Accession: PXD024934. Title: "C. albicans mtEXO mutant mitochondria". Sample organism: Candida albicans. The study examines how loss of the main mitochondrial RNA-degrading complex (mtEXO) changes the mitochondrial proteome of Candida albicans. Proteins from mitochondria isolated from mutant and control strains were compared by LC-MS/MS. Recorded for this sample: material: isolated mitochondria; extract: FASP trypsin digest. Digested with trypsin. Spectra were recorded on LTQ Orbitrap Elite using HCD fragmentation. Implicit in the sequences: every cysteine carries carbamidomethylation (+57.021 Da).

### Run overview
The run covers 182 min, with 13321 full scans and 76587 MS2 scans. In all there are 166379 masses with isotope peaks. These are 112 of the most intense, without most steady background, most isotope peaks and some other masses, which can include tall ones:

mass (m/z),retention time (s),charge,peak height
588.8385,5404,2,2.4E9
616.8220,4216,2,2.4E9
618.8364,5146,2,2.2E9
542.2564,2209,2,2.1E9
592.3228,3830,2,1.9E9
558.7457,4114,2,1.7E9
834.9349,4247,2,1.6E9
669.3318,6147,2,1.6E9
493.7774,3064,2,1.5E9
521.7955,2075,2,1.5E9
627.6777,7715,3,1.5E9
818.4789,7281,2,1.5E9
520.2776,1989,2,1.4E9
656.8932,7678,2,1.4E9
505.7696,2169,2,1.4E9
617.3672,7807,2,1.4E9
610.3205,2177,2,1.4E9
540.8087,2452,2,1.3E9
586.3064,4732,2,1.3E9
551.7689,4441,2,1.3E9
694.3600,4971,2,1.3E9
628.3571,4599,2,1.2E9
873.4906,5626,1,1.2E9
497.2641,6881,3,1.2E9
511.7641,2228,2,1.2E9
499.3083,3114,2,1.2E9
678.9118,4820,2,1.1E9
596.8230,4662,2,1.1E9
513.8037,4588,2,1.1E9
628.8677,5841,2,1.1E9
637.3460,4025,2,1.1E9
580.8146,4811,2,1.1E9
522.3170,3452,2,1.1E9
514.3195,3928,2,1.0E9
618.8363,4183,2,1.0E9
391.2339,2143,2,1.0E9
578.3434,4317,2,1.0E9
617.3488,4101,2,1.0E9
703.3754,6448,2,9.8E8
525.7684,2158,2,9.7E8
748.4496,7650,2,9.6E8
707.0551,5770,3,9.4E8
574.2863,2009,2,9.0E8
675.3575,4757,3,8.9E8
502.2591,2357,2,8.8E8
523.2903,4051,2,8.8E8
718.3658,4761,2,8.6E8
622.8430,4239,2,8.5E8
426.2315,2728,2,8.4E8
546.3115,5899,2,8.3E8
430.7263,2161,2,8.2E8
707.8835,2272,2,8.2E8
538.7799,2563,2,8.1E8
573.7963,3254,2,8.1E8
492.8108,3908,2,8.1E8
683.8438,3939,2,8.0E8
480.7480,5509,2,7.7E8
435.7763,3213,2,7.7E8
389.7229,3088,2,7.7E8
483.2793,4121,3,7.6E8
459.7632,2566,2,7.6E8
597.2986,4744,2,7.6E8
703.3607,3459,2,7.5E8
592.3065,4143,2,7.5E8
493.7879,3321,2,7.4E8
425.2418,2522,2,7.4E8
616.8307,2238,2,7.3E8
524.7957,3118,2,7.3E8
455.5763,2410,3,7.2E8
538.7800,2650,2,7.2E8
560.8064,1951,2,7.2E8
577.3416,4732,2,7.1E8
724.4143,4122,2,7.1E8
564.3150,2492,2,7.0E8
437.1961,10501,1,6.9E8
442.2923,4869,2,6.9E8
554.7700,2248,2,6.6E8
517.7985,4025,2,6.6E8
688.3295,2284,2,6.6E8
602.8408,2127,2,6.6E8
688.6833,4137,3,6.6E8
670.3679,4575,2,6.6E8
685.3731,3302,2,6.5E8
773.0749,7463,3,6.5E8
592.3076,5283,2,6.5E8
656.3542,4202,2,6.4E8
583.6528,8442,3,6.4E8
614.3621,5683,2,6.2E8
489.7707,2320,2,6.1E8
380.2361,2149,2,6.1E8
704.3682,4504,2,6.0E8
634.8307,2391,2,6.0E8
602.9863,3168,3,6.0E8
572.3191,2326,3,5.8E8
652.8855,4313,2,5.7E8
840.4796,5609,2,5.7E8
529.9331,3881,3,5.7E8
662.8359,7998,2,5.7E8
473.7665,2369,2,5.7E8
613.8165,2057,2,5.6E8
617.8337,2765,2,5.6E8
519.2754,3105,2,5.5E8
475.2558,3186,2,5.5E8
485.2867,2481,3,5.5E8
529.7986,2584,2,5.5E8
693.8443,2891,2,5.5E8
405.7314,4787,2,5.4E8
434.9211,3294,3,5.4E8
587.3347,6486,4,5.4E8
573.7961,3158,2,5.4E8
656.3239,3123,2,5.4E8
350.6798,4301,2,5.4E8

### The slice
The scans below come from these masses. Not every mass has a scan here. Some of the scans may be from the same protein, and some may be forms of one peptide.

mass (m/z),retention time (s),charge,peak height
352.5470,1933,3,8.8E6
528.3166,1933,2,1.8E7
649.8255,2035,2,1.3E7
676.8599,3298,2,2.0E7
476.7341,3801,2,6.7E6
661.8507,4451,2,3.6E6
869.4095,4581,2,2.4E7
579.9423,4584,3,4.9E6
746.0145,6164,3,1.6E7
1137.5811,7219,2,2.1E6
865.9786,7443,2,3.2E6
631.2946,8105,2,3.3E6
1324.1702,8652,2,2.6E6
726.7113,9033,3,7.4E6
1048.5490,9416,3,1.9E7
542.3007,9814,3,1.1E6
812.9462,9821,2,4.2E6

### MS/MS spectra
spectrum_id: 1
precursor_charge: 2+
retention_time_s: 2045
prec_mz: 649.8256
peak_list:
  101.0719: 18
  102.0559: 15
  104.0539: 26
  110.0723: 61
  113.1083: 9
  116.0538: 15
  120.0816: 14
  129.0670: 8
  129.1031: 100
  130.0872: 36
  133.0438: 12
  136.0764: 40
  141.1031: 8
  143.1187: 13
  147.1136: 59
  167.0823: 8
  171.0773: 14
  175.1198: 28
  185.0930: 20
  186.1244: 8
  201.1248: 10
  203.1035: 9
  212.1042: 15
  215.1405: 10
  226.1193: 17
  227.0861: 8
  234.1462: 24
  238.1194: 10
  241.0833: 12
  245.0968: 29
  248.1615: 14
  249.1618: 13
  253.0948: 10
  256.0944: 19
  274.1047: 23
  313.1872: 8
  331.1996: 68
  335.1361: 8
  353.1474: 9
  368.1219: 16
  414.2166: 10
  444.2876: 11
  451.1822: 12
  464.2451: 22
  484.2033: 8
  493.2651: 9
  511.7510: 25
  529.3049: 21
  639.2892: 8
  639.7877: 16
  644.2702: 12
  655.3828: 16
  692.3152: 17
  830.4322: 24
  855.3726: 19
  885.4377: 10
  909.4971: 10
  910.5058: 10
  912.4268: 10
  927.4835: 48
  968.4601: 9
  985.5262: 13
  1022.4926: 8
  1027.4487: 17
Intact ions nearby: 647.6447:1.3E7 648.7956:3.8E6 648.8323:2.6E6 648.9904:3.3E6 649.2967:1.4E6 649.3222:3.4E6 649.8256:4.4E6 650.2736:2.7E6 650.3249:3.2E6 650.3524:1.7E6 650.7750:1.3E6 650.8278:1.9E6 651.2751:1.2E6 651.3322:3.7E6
Fragment assignments:
ion	m/z
y1 +K	147.1136
y2 +S	234.1462
y3 +P	331.1996
y4 +I	444.2876
y6 +PN	655.3828
y8 +DD	885.4377
y9 +H	1022.4926
y9^2	511.7510
b3 +IYH	414.2166
b5 +DD	644.2702
b7 +PN	855.3726
b8 +I	968.4601
y1-H2O	129.1031
y1-NH3	130.0872
y3-H2O	313.1872
a2	249.1618
internal HDD	368.1219
immonium H	110.0723
immonium Y	136.0764
Best hit: IYHDDPNIPSK - 99%

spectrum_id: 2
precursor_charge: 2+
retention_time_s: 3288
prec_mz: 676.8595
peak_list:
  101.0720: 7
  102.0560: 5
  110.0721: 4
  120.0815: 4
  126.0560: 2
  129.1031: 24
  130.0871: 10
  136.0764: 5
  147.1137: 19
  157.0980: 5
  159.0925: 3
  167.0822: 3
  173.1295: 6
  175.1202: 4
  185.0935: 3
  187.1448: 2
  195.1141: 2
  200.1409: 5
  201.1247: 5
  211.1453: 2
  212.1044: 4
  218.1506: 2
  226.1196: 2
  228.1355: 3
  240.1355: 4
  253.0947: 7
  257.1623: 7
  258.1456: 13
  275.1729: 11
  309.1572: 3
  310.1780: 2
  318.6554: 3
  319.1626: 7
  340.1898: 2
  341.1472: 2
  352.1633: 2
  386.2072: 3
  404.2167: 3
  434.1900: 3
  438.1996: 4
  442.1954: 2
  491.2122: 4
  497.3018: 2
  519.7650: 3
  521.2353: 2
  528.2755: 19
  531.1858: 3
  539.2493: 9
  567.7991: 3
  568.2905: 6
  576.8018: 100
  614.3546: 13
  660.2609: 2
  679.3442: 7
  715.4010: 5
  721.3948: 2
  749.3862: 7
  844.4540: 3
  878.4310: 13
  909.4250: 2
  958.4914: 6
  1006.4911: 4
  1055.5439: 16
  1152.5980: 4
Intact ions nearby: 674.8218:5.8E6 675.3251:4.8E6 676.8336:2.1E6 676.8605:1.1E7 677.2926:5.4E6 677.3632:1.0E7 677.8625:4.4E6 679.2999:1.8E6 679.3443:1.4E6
Fragment assignments:
ion	m/z
y1 +K	147.1137
y2 +Q	275.1729
y3 +E	404.2167
y5 +PL	614.3546
y6 +T	715.4010
y7 +E	844.4540
y8 +N	958.4914
y9 +P	1055.5439
y9^2	528.2755
y10 +P	1152.5980
y10^2	576.8018
b2 +LS	201.1247
y1-H2O	129.1031
y1-NH3	130.0871
y2-H2O	257.1623
y2-NH3	258.1456
y3-H2O	386.2072
y9-NH3^2	519.7650
y10-H2O^2	567.7991
y10-NH3^2	568.2905
a2	173.1295
internal SP-CO	157.0980
internal SP-H2O	167.0822
internal SP	185.0935
internal PP	195.1141
internal PL	211.1453
internal PN	212.1044
internal PPN	309.1572
internal PLE	340.1898
internal PNE	341.1472
internal PPNE	438.1996
internal PNET	442.1954
internal PPNET	539.2493
immonium Q	101.0720
immonium E	102.0560
Best hit: LSPPNETPLEQK - 99%

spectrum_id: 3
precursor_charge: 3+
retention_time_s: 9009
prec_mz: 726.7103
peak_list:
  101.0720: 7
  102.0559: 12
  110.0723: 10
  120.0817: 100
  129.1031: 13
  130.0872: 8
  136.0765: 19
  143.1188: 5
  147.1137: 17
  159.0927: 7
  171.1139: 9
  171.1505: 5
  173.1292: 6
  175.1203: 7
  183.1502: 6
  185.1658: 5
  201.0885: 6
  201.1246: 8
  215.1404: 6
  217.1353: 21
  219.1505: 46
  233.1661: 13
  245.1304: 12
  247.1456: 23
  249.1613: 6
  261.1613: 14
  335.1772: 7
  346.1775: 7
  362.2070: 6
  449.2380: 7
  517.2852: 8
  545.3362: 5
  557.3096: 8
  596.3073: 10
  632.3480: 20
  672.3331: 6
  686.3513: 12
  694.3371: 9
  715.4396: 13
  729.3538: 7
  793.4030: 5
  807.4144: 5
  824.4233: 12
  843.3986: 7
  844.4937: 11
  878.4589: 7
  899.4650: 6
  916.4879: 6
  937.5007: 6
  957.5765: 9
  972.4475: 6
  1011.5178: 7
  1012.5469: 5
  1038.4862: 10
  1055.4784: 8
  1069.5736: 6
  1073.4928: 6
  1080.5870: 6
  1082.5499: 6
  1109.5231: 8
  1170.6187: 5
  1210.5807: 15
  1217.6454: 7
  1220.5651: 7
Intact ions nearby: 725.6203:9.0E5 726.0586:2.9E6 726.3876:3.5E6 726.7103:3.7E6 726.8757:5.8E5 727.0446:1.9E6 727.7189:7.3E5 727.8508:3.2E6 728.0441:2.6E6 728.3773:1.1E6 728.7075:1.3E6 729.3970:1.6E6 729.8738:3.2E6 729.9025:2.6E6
Fragment assignments:
ion	m/z
y1 +R	175.1203
y6	686.3513
y9 +PLD	1011.5178
b6	793.4030
a1	102.0559
a2	201.1246
immonium Q	101.0720
immonium H	110.0723
immonium Y	136.0765
immonium W	159.0927
Best hit: EVHWQLPYLPLDPEDIGR selected as M+1 - 35%

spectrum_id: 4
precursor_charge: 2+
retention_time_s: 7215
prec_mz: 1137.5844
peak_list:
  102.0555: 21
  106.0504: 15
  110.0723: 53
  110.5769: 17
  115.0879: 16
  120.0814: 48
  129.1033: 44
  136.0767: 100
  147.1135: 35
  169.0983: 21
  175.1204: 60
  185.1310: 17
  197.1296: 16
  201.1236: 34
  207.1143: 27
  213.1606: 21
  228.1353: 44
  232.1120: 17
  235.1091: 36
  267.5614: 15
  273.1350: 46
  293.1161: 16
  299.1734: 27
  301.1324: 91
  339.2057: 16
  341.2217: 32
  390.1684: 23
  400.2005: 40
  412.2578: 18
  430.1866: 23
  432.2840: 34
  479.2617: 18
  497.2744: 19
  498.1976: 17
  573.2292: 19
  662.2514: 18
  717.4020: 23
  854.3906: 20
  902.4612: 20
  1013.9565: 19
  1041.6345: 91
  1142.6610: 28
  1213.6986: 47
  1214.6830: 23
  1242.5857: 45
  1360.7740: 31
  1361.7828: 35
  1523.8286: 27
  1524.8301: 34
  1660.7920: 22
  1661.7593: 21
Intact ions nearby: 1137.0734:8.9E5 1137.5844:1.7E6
Fragment assignments: none made
Best hit: unassigned

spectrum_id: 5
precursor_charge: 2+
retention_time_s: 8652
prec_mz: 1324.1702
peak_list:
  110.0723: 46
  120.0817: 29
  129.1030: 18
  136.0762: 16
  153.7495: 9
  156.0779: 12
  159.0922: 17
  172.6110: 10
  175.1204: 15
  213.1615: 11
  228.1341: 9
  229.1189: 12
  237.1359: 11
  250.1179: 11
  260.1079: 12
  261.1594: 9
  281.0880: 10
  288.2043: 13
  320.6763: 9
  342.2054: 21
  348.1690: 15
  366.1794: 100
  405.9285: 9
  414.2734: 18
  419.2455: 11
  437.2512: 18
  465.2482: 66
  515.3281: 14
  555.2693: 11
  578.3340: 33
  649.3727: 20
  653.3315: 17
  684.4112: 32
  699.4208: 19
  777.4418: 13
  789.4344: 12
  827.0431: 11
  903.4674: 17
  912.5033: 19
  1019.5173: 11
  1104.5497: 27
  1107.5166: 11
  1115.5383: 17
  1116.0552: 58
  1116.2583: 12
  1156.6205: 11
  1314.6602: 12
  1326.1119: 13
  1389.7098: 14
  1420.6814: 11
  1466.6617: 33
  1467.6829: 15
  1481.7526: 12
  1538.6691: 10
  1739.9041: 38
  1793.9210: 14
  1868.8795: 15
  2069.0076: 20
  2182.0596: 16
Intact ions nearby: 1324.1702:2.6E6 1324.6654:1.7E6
Fragment assignments:
ion	m/z
y6	653.3315
y8 +HL	903.4674
y17	1868.8795
b2 +ID	229.1189
b3 +H	366.1794
b4 +V	465.2482
b5 +I	578.3340
b6 +A	649.3727
b8 +GA	777.4418
b11 +AGN	1019.5173
b15	1481.7526
y1-H2O	129.1030
b3-H2O	348.1690
a4	437.2512
precursor-NH3^2	1314.6602
immonium H	110.0723
immonium F	120.0817
Best hit: IDHVIAGAAGNFLSDFNHLSSNAFK selected as M+2 - 85%

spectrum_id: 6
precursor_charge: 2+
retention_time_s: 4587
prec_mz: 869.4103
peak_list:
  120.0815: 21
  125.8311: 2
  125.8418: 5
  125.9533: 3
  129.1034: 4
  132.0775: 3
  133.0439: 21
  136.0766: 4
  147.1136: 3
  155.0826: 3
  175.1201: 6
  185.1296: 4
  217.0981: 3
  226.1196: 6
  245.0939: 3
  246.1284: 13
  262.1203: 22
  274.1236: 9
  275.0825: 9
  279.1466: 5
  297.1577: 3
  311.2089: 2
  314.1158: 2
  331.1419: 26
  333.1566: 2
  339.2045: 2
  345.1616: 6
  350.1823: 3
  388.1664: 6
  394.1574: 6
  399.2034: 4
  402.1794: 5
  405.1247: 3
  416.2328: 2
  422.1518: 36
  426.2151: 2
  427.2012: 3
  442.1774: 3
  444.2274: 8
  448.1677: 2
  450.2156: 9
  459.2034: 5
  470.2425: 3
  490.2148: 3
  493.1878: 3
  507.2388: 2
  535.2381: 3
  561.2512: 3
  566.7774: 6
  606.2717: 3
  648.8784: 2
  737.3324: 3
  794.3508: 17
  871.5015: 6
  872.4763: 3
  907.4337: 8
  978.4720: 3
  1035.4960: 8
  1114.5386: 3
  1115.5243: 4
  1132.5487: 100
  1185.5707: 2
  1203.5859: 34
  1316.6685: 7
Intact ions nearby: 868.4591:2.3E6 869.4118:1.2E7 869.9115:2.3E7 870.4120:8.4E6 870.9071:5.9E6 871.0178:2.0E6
Fragment assignments:
ion	m/z
y1 +R	175.1201
y4 +GMS	450.2156
y7 +GTE	737.3324
y8 +G	794.3508
y9 +I	907.4337
y10 +A	978.4720
y11 +G	1035.4960
y12 +P	1132.5487
y12^2	566.7774
y13 +A	1203.5859
y14 +I	1316.6685
b2 +FN	262.1203
b3 +C	422.1518
b4 +I	535.2381
b5 +A	606.2717
y5-H2O	561.2512
y12-H2O	1114.5386
y12-NH3	1115.5243
y13-H2O	1185.5707
b2-NH3	245.0939
b3-NH3	405.1247
a3	394.1574
a4	507.2388
internal PG	155.0826
internal IA	185.1296
internal APG	226.1196
internal CI-CO	246.1284
internal CI	274.1236
internal NC	275.0825
internal APGA	297.1577
internal IAPG	339.2045
internal CIA	345.1616
internal NCI	388.1664
internal NCIA	459.2034
immonium F	120.0815
immonium C(cam)	133.0439
Best hit: FNCIAPGAIGGTEGMSR - 99%

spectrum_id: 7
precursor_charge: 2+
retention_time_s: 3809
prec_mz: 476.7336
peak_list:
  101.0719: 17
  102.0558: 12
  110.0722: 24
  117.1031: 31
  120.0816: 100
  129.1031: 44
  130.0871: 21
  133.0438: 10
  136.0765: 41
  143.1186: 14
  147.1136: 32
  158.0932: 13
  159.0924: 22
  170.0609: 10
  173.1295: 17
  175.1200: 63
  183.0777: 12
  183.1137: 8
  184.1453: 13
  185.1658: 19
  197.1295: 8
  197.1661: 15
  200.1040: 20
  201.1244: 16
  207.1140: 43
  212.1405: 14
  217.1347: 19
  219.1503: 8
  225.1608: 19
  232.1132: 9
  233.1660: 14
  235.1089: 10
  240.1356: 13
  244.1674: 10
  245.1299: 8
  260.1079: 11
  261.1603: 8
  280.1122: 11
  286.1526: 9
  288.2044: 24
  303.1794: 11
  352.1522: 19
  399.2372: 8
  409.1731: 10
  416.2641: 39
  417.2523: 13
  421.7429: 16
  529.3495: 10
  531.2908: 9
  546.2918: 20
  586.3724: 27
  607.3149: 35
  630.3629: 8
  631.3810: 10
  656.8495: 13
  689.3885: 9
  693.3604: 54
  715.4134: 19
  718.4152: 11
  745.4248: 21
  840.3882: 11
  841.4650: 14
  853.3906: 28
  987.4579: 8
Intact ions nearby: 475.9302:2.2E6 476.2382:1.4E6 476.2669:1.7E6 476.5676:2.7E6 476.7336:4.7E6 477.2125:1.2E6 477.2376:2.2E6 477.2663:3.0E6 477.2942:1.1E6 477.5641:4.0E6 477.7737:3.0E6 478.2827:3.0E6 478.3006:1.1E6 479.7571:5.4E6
Fragment assignments:
ion	m/z
y1 +R	175.1200
y2 +L	288.2044
y3 +E	417.2523
y4 +E	546.2918
y5 +F	693.3604
y6 +C	853.3906
b2 +VC	260.1079
y1-NH3	158.0932
y3-H2O	399.2372
a2	232.1132
immonium E	102.0558
immonium F	120.0816
immonium C(cam)	133.0438
Best hit: VCFEELR - 99%

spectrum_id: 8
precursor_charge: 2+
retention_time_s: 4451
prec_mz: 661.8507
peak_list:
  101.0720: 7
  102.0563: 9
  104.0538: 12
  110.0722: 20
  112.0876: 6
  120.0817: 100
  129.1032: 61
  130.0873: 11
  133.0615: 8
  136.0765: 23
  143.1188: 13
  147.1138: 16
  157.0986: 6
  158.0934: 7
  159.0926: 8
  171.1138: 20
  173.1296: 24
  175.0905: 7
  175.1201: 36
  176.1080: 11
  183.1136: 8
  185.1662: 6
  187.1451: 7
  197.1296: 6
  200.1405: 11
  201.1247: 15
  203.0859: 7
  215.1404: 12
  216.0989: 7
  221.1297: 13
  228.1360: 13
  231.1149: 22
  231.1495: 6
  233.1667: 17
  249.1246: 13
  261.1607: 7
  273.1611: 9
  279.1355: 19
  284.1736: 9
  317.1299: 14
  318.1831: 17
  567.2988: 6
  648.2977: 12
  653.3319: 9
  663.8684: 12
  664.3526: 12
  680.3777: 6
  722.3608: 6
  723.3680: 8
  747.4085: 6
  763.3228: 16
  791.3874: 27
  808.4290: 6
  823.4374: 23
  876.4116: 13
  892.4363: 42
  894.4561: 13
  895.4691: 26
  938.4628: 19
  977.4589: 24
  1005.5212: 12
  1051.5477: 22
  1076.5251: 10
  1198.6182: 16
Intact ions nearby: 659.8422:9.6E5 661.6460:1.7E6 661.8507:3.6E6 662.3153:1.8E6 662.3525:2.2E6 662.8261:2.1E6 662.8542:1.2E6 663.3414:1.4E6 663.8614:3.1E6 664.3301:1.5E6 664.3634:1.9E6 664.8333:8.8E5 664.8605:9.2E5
Fragment assignments:
ion	m/z
y1 +R	175.1201
y8	791.3874
y9 +T	892.4363
y10 +I	1005.5212
b2 +VA	171.1138
b3 +F	318.1831
y1-NH3	158.0934
a2	143.1188
precursor-NH3^2	653.3319
internal TGG	216.0989
immonium R-NH3	112.0876
immonium F	120.0817
Best hit: VAFITGGAGTICR - 90%
Probable co-eluting peptide: FTVTLDETNER, 2+, precursor 662.82. Ions: b2 249.1246, y5 648.2977, y6 763.3228, y7 876.4116, y8 977.4589, y9 1076.5251

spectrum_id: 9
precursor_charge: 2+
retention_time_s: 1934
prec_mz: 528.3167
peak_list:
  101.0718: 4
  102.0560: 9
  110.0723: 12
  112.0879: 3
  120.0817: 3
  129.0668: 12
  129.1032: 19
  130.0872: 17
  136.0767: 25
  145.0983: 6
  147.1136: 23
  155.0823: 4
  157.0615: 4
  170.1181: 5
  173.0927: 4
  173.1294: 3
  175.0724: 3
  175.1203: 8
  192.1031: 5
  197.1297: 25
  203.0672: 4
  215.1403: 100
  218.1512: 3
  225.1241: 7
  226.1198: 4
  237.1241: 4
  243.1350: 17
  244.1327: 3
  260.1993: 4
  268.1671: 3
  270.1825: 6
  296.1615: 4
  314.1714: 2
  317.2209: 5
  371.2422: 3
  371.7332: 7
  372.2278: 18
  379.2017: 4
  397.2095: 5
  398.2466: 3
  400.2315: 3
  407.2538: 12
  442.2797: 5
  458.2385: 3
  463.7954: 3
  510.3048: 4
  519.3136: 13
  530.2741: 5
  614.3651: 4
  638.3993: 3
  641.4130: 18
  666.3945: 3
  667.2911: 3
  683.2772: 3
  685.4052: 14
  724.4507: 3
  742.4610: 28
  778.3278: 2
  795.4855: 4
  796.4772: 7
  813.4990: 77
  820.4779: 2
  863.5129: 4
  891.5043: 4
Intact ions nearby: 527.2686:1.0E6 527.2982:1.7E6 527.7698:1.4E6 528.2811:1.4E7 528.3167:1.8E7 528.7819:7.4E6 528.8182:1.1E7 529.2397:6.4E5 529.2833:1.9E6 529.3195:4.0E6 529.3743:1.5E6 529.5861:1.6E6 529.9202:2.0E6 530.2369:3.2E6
Fragment assignments:
ion	m/z
y1 +K	147.1136
y2 +A	218.1512
y4 +PG	372.2278
y6 +LR	641.4130
y7 +T	742.4610
y7^2	371.7332
y8 +A	813.4990
y8^2	407.2538
y9^2 +I	463.7954
b2 +EI	243.1350
b3 +A	314.1714
y1-H2O	129.1032
y1-NH3	130.0872
y7-H2O	724.4507
y8-H2O	795.4855
y8-NH3	796.4772
y8-H2O^2	398.2466
b2-H2O	225.1241
b3-H2O	296.1615
b4-H2O	397.2095
b6-H2O	666.3945
b8-H2O	820.4779
b9-H2O	891.5043
a1	102.0560
a2	215.1403
precursor-H2O^2	519.3136
internal GA-CO	101.0718
internal GA	129.0668
internal AT-CO	145.0983
internal PG	155.0823
internal AT	173.0927
internal PGA	226.1198
internal TLR	371.2422
internal ATLR	442.2797
immonium R-NH3	112.0879
Best hit: EIATLRPGAK - 99%

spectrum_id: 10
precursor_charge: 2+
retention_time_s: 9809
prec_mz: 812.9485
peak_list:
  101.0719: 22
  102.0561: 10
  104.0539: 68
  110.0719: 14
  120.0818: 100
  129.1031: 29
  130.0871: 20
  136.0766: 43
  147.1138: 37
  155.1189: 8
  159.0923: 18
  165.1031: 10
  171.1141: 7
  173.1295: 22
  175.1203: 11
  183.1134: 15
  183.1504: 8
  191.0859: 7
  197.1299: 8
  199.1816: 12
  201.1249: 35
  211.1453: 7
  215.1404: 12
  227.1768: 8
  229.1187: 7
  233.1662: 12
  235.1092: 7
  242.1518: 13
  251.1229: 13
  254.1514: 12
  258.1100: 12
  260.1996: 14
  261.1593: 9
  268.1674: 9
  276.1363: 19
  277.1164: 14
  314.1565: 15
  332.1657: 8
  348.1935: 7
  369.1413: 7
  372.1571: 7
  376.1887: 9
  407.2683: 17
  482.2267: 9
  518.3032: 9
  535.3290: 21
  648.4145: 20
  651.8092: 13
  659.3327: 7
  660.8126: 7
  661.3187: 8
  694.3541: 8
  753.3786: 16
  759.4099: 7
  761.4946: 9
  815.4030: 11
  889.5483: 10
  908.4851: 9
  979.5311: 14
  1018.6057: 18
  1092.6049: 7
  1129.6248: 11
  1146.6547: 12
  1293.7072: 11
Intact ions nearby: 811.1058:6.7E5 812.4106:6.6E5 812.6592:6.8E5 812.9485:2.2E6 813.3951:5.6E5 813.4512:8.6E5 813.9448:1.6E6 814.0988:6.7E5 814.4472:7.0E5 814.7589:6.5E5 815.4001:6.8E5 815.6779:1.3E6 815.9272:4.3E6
Fragment assignments:
ion	m/z
y1 +K	147.1138
y2 +L	260.1996
y3 +F	407.2683
y4 +Q	535.3290
y5 +I	648.4145
y6 +L	761.4946
y7 +Q	889.5483
y8 +E	1018.6057
y9 +Q	1146.6547
y10 +F	1293.7072
b2 +LS	201.1249
b3 +M	332.1657
y1-H2O	129.1031
y1-NH3	130.0871
y4-NH3	518.3032
y9-NH3	1129.6248
b2-H2O	183.1134
b3-H2O	314.1565
a2	173.1295
internal LI-CO	199.1816
internal LI	227.1768
internal QL	242.1518
internal QE	258.1100
internal FQ	276.1363
immonium Q	101.0719
immonium E	102.0561
immonium M	104.0539
immonium F	120.0818
Best hit: LSMFQEQLIQFLK - 99%
Probable co-eluting peptide: IFSWLATLYGGELR, 2+, precursor 813.44. Ions: y1 175.1203, b2 261.1593, b3 348.1935, y6 694.3541, y8 908.4851, y9 979.5311

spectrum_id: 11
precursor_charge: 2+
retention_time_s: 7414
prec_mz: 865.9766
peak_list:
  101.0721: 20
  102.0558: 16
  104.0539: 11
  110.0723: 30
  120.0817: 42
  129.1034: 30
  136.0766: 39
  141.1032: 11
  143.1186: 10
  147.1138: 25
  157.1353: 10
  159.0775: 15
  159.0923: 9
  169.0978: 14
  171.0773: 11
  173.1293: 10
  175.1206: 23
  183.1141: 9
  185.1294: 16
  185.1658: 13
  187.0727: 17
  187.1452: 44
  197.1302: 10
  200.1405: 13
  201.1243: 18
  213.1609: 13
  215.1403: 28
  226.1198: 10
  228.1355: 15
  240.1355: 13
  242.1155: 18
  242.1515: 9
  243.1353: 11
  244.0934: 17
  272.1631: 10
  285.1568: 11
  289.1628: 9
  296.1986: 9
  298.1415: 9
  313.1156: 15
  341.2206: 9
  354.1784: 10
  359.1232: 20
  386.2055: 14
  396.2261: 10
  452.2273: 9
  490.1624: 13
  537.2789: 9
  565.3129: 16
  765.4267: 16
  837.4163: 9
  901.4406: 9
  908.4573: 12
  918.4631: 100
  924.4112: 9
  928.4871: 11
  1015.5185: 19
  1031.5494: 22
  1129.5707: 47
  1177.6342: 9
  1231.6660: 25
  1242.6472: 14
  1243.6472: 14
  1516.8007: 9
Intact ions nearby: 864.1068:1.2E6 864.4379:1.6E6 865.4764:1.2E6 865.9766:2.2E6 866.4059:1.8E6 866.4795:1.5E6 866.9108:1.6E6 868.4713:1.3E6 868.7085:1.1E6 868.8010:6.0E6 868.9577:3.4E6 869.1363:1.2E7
Fragment assignments:
ion	m/z
y1 +R	175.1206
y4 +TNF	537.2789
y7 +PFH	918.4631
y8 +L	1031.5494
y10 +SL	1231.6660
b2 +TI	215.1403
b3 +G	272.1631
b4 +N	386.2055
y7-NH3	901.4406
b2-H2O	197.1302
a2	187.1452
internal IGN	285.1568
immonium H	110.0723
immonium F	120.0817
Best hit: TIGNLSLLPFHTNFR selected as M+1 - 98%

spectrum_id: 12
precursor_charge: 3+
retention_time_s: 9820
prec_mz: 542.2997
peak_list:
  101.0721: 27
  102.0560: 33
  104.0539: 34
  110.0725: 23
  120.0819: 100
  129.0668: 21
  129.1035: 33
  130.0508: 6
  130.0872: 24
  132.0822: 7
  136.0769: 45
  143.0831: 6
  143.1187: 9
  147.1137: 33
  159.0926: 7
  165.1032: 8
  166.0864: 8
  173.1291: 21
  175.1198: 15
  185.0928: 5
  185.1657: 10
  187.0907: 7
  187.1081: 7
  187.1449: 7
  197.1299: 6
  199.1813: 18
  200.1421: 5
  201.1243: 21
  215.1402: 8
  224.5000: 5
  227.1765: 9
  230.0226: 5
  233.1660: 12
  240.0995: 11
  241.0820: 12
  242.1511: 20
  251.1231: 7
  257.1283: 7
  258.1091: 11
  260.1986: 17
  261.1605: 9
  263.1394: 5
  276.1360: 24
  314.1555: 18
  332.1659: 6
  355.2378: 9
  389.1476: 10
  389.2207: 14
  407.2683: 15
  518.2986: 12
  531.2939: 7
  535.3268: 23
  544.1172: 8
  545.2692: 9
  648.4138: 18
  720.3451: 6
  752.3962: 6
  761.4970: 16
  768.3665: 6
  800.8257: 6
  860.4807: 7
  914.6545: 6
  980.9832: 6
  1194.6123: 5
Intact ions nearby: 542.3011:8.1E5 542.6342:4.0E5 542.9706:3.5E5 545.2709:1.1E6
The same neutral mass as scan 10, at another charge and at about the same time. Recurring here: scan 10's b2, b3, y1, y2, y3, y4, y5 and y6.
Fragment assignments:
ion	m/z
y1 +K	147.1137
y2 +L	260.1986
y3 +F	407.2683
y4 +Q	535.3268
y5 +I	648.4138
y6 +L	761.4970
b2 +LS	201.1243
b3 +M	332.1659
y1-H2O	129.1035
y1-NH3	130.0872
y4-NH3	518.2986
b3-H2O	314.1555
a2	173.1291
internal QLI	355.2378
internal IQF	389.2207
immonium Q	101.0721
immonium E	102.0560
immonium M	104.0539
immonium F	120.0819
Best hit: LSMFQEQLIQFLK - 99%

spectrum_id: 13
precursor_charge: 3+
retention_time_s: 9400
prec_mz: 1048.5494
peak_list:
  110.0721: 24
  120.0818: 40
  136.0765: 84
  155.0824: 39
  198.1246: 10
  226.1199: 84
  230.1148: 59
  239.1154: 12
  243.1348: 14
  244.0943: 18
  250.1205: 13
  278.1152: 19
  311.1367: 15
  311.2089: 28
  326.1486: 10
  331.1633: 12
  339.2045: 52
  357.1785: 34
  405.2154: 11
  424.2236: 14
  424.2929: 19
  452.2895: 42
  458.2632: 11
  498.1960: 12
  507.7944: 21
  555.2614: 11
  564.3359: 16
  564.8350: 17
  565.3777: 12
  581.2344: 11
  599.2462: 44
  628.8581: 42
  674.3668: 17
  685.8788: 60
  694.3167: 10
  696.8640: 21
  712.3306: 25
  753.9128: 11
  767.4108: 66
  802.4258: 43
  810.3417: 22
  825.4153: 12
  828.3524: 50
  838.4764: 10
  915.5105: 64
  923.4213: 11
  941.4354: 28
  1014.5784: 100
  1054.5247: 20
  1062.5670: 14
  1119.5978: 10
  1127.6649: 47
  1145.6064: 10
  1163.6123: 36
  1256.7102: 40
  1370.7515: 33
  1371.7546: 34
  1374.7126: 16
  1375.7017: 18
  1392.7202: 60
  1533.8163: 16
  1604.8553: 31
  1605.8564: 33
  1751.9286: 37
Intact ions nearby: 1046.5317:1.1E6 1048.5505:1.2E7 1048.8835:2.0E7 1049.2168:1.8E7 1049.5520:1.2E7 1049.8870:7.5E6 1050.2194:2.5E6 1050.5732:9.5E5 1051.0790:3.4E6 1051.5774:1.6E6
Fragment assignments: none made
Best hit: no reliable match

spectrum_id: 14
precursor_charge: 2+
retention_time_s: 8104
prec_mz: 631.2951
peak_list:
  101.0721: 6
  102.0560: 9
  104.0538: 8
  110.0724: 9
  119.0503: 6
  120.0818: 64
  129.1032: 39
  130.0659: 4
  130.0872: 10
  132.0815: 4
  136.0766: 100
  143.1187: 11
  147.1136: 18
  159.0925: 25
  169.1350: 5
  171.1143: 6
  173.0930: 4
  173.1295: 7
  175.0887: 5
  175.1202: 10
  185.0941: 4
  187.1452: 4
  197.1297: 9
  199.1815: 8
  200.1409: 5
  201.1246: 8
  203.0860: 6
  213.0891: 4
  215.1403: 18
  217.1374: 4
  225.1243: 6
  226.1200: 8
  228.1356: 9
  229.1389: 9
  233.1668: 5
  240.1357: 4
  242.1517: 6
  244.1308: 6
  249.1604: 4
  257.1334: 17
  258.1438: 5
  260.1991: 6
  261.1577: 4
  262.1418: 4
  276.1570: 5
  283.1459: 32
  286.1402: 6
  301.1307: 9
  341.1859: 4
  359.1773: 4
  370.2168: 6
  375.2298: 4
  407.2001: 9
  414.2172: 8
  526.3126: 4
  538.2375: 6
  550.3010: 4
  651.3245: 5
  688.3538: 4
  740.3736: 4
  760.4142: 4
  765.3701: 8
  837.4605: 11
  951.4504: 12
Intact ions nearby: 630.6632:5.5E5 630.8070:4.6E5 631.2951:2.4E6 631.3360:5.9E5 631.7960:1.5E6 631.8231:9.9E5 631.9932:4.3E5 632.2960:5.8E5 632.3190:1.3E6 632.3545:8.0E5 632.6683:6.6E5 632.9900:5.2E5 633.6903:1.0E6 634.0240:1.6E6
Fragment assignments:
ion	m/z
y1 +K	147.1136
y2 +E	276.1570
y3 +M	407.2001
y4 +M	538.2375
y5 +L	651.3245
y6 +N	765.3701
y7 +W	951.4504
y1-H2O	129.1032
y1-NH3	130.0872
y2-H2O	258.1438
a2	283.1459
internal NL-CO	200.1409
internal NL	228.1356
internal WN	301.1307
internal NLM	359.1773
internal WNL	414.2172
immonium E	102.0560
immonium M	104.0538
immonium F	120.0818
immonium Y	136.0766
immonium W	159.0925
Best hit: YFWNLMMEK - 99%

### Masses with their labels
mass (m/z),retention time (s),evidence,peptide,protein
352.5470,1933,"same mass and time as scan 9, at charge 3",EIATLRPGAK,SPS20
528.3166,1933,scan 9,EIATLRPGAK,SPS20
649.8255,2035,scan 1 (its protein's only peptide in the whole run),IYHDDPNIPSK,ARC18 (rests on one peptide)
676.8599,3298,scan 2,LSPPNETPLEQK,SPS20
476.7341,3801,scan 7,VCFEELR,SPS20
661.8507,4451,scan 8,VAFITGGAGTICR,SPS20
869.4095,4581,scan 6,FNCIAPGAIGGTEGMSR,SPS20
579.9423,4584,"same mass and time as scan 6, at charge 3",FNCIAPGAIGGTEGMSR,SPS20
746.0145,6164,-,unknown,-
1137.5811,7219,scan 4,unknown,-
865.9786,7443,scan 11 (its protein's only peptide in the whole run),TIGNLSLLPFHTNFR selected as M+1,ARC18 (rests on one peptide)
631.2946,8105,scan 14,YFWNLMMEK,MSM1
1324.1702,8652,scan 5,IDHVIAGAAGNFLSDFNHLSSNAFK selected as M+2,SPS20
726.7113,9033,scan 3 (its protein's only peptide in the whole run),EVHWQLPYLPLDPEDIGR selected as M+1 (only a guess),"LEU42, if the peptide is right (rests on one peptide)"
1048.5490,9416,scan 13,unknown,-
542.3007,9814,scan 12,LSMFQEQLIQFLK,MSM1
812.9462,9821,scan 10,LSMFQEQLIQFLK,MSM1

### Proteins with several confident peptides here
- Scans 1 and 11: 2 peptides of Actin-related protein 2/3 complex subunit 3 (ARC18, Q59WT0). These scans cover residues 23-37 and 157-167 of its 182 residues.
- Scans 2, 5, 6, 7, 8 and 9: 6 peptides of 2,4-dienoyl-CoA reductase [(3E)-enoyl-CoA-producing] (SPS20, Q59SL5). These scans cover residues 24-36, 65-74, 103-127, 143-149 and 198-226 of its 290 residues.
- Scans 10, 12 and 14: 2 peptides of Methionine--tRNA ligase, mitochondrial (MSM1, O74634). These scans cover residues 122-130 and 187-199 of its 577 residues.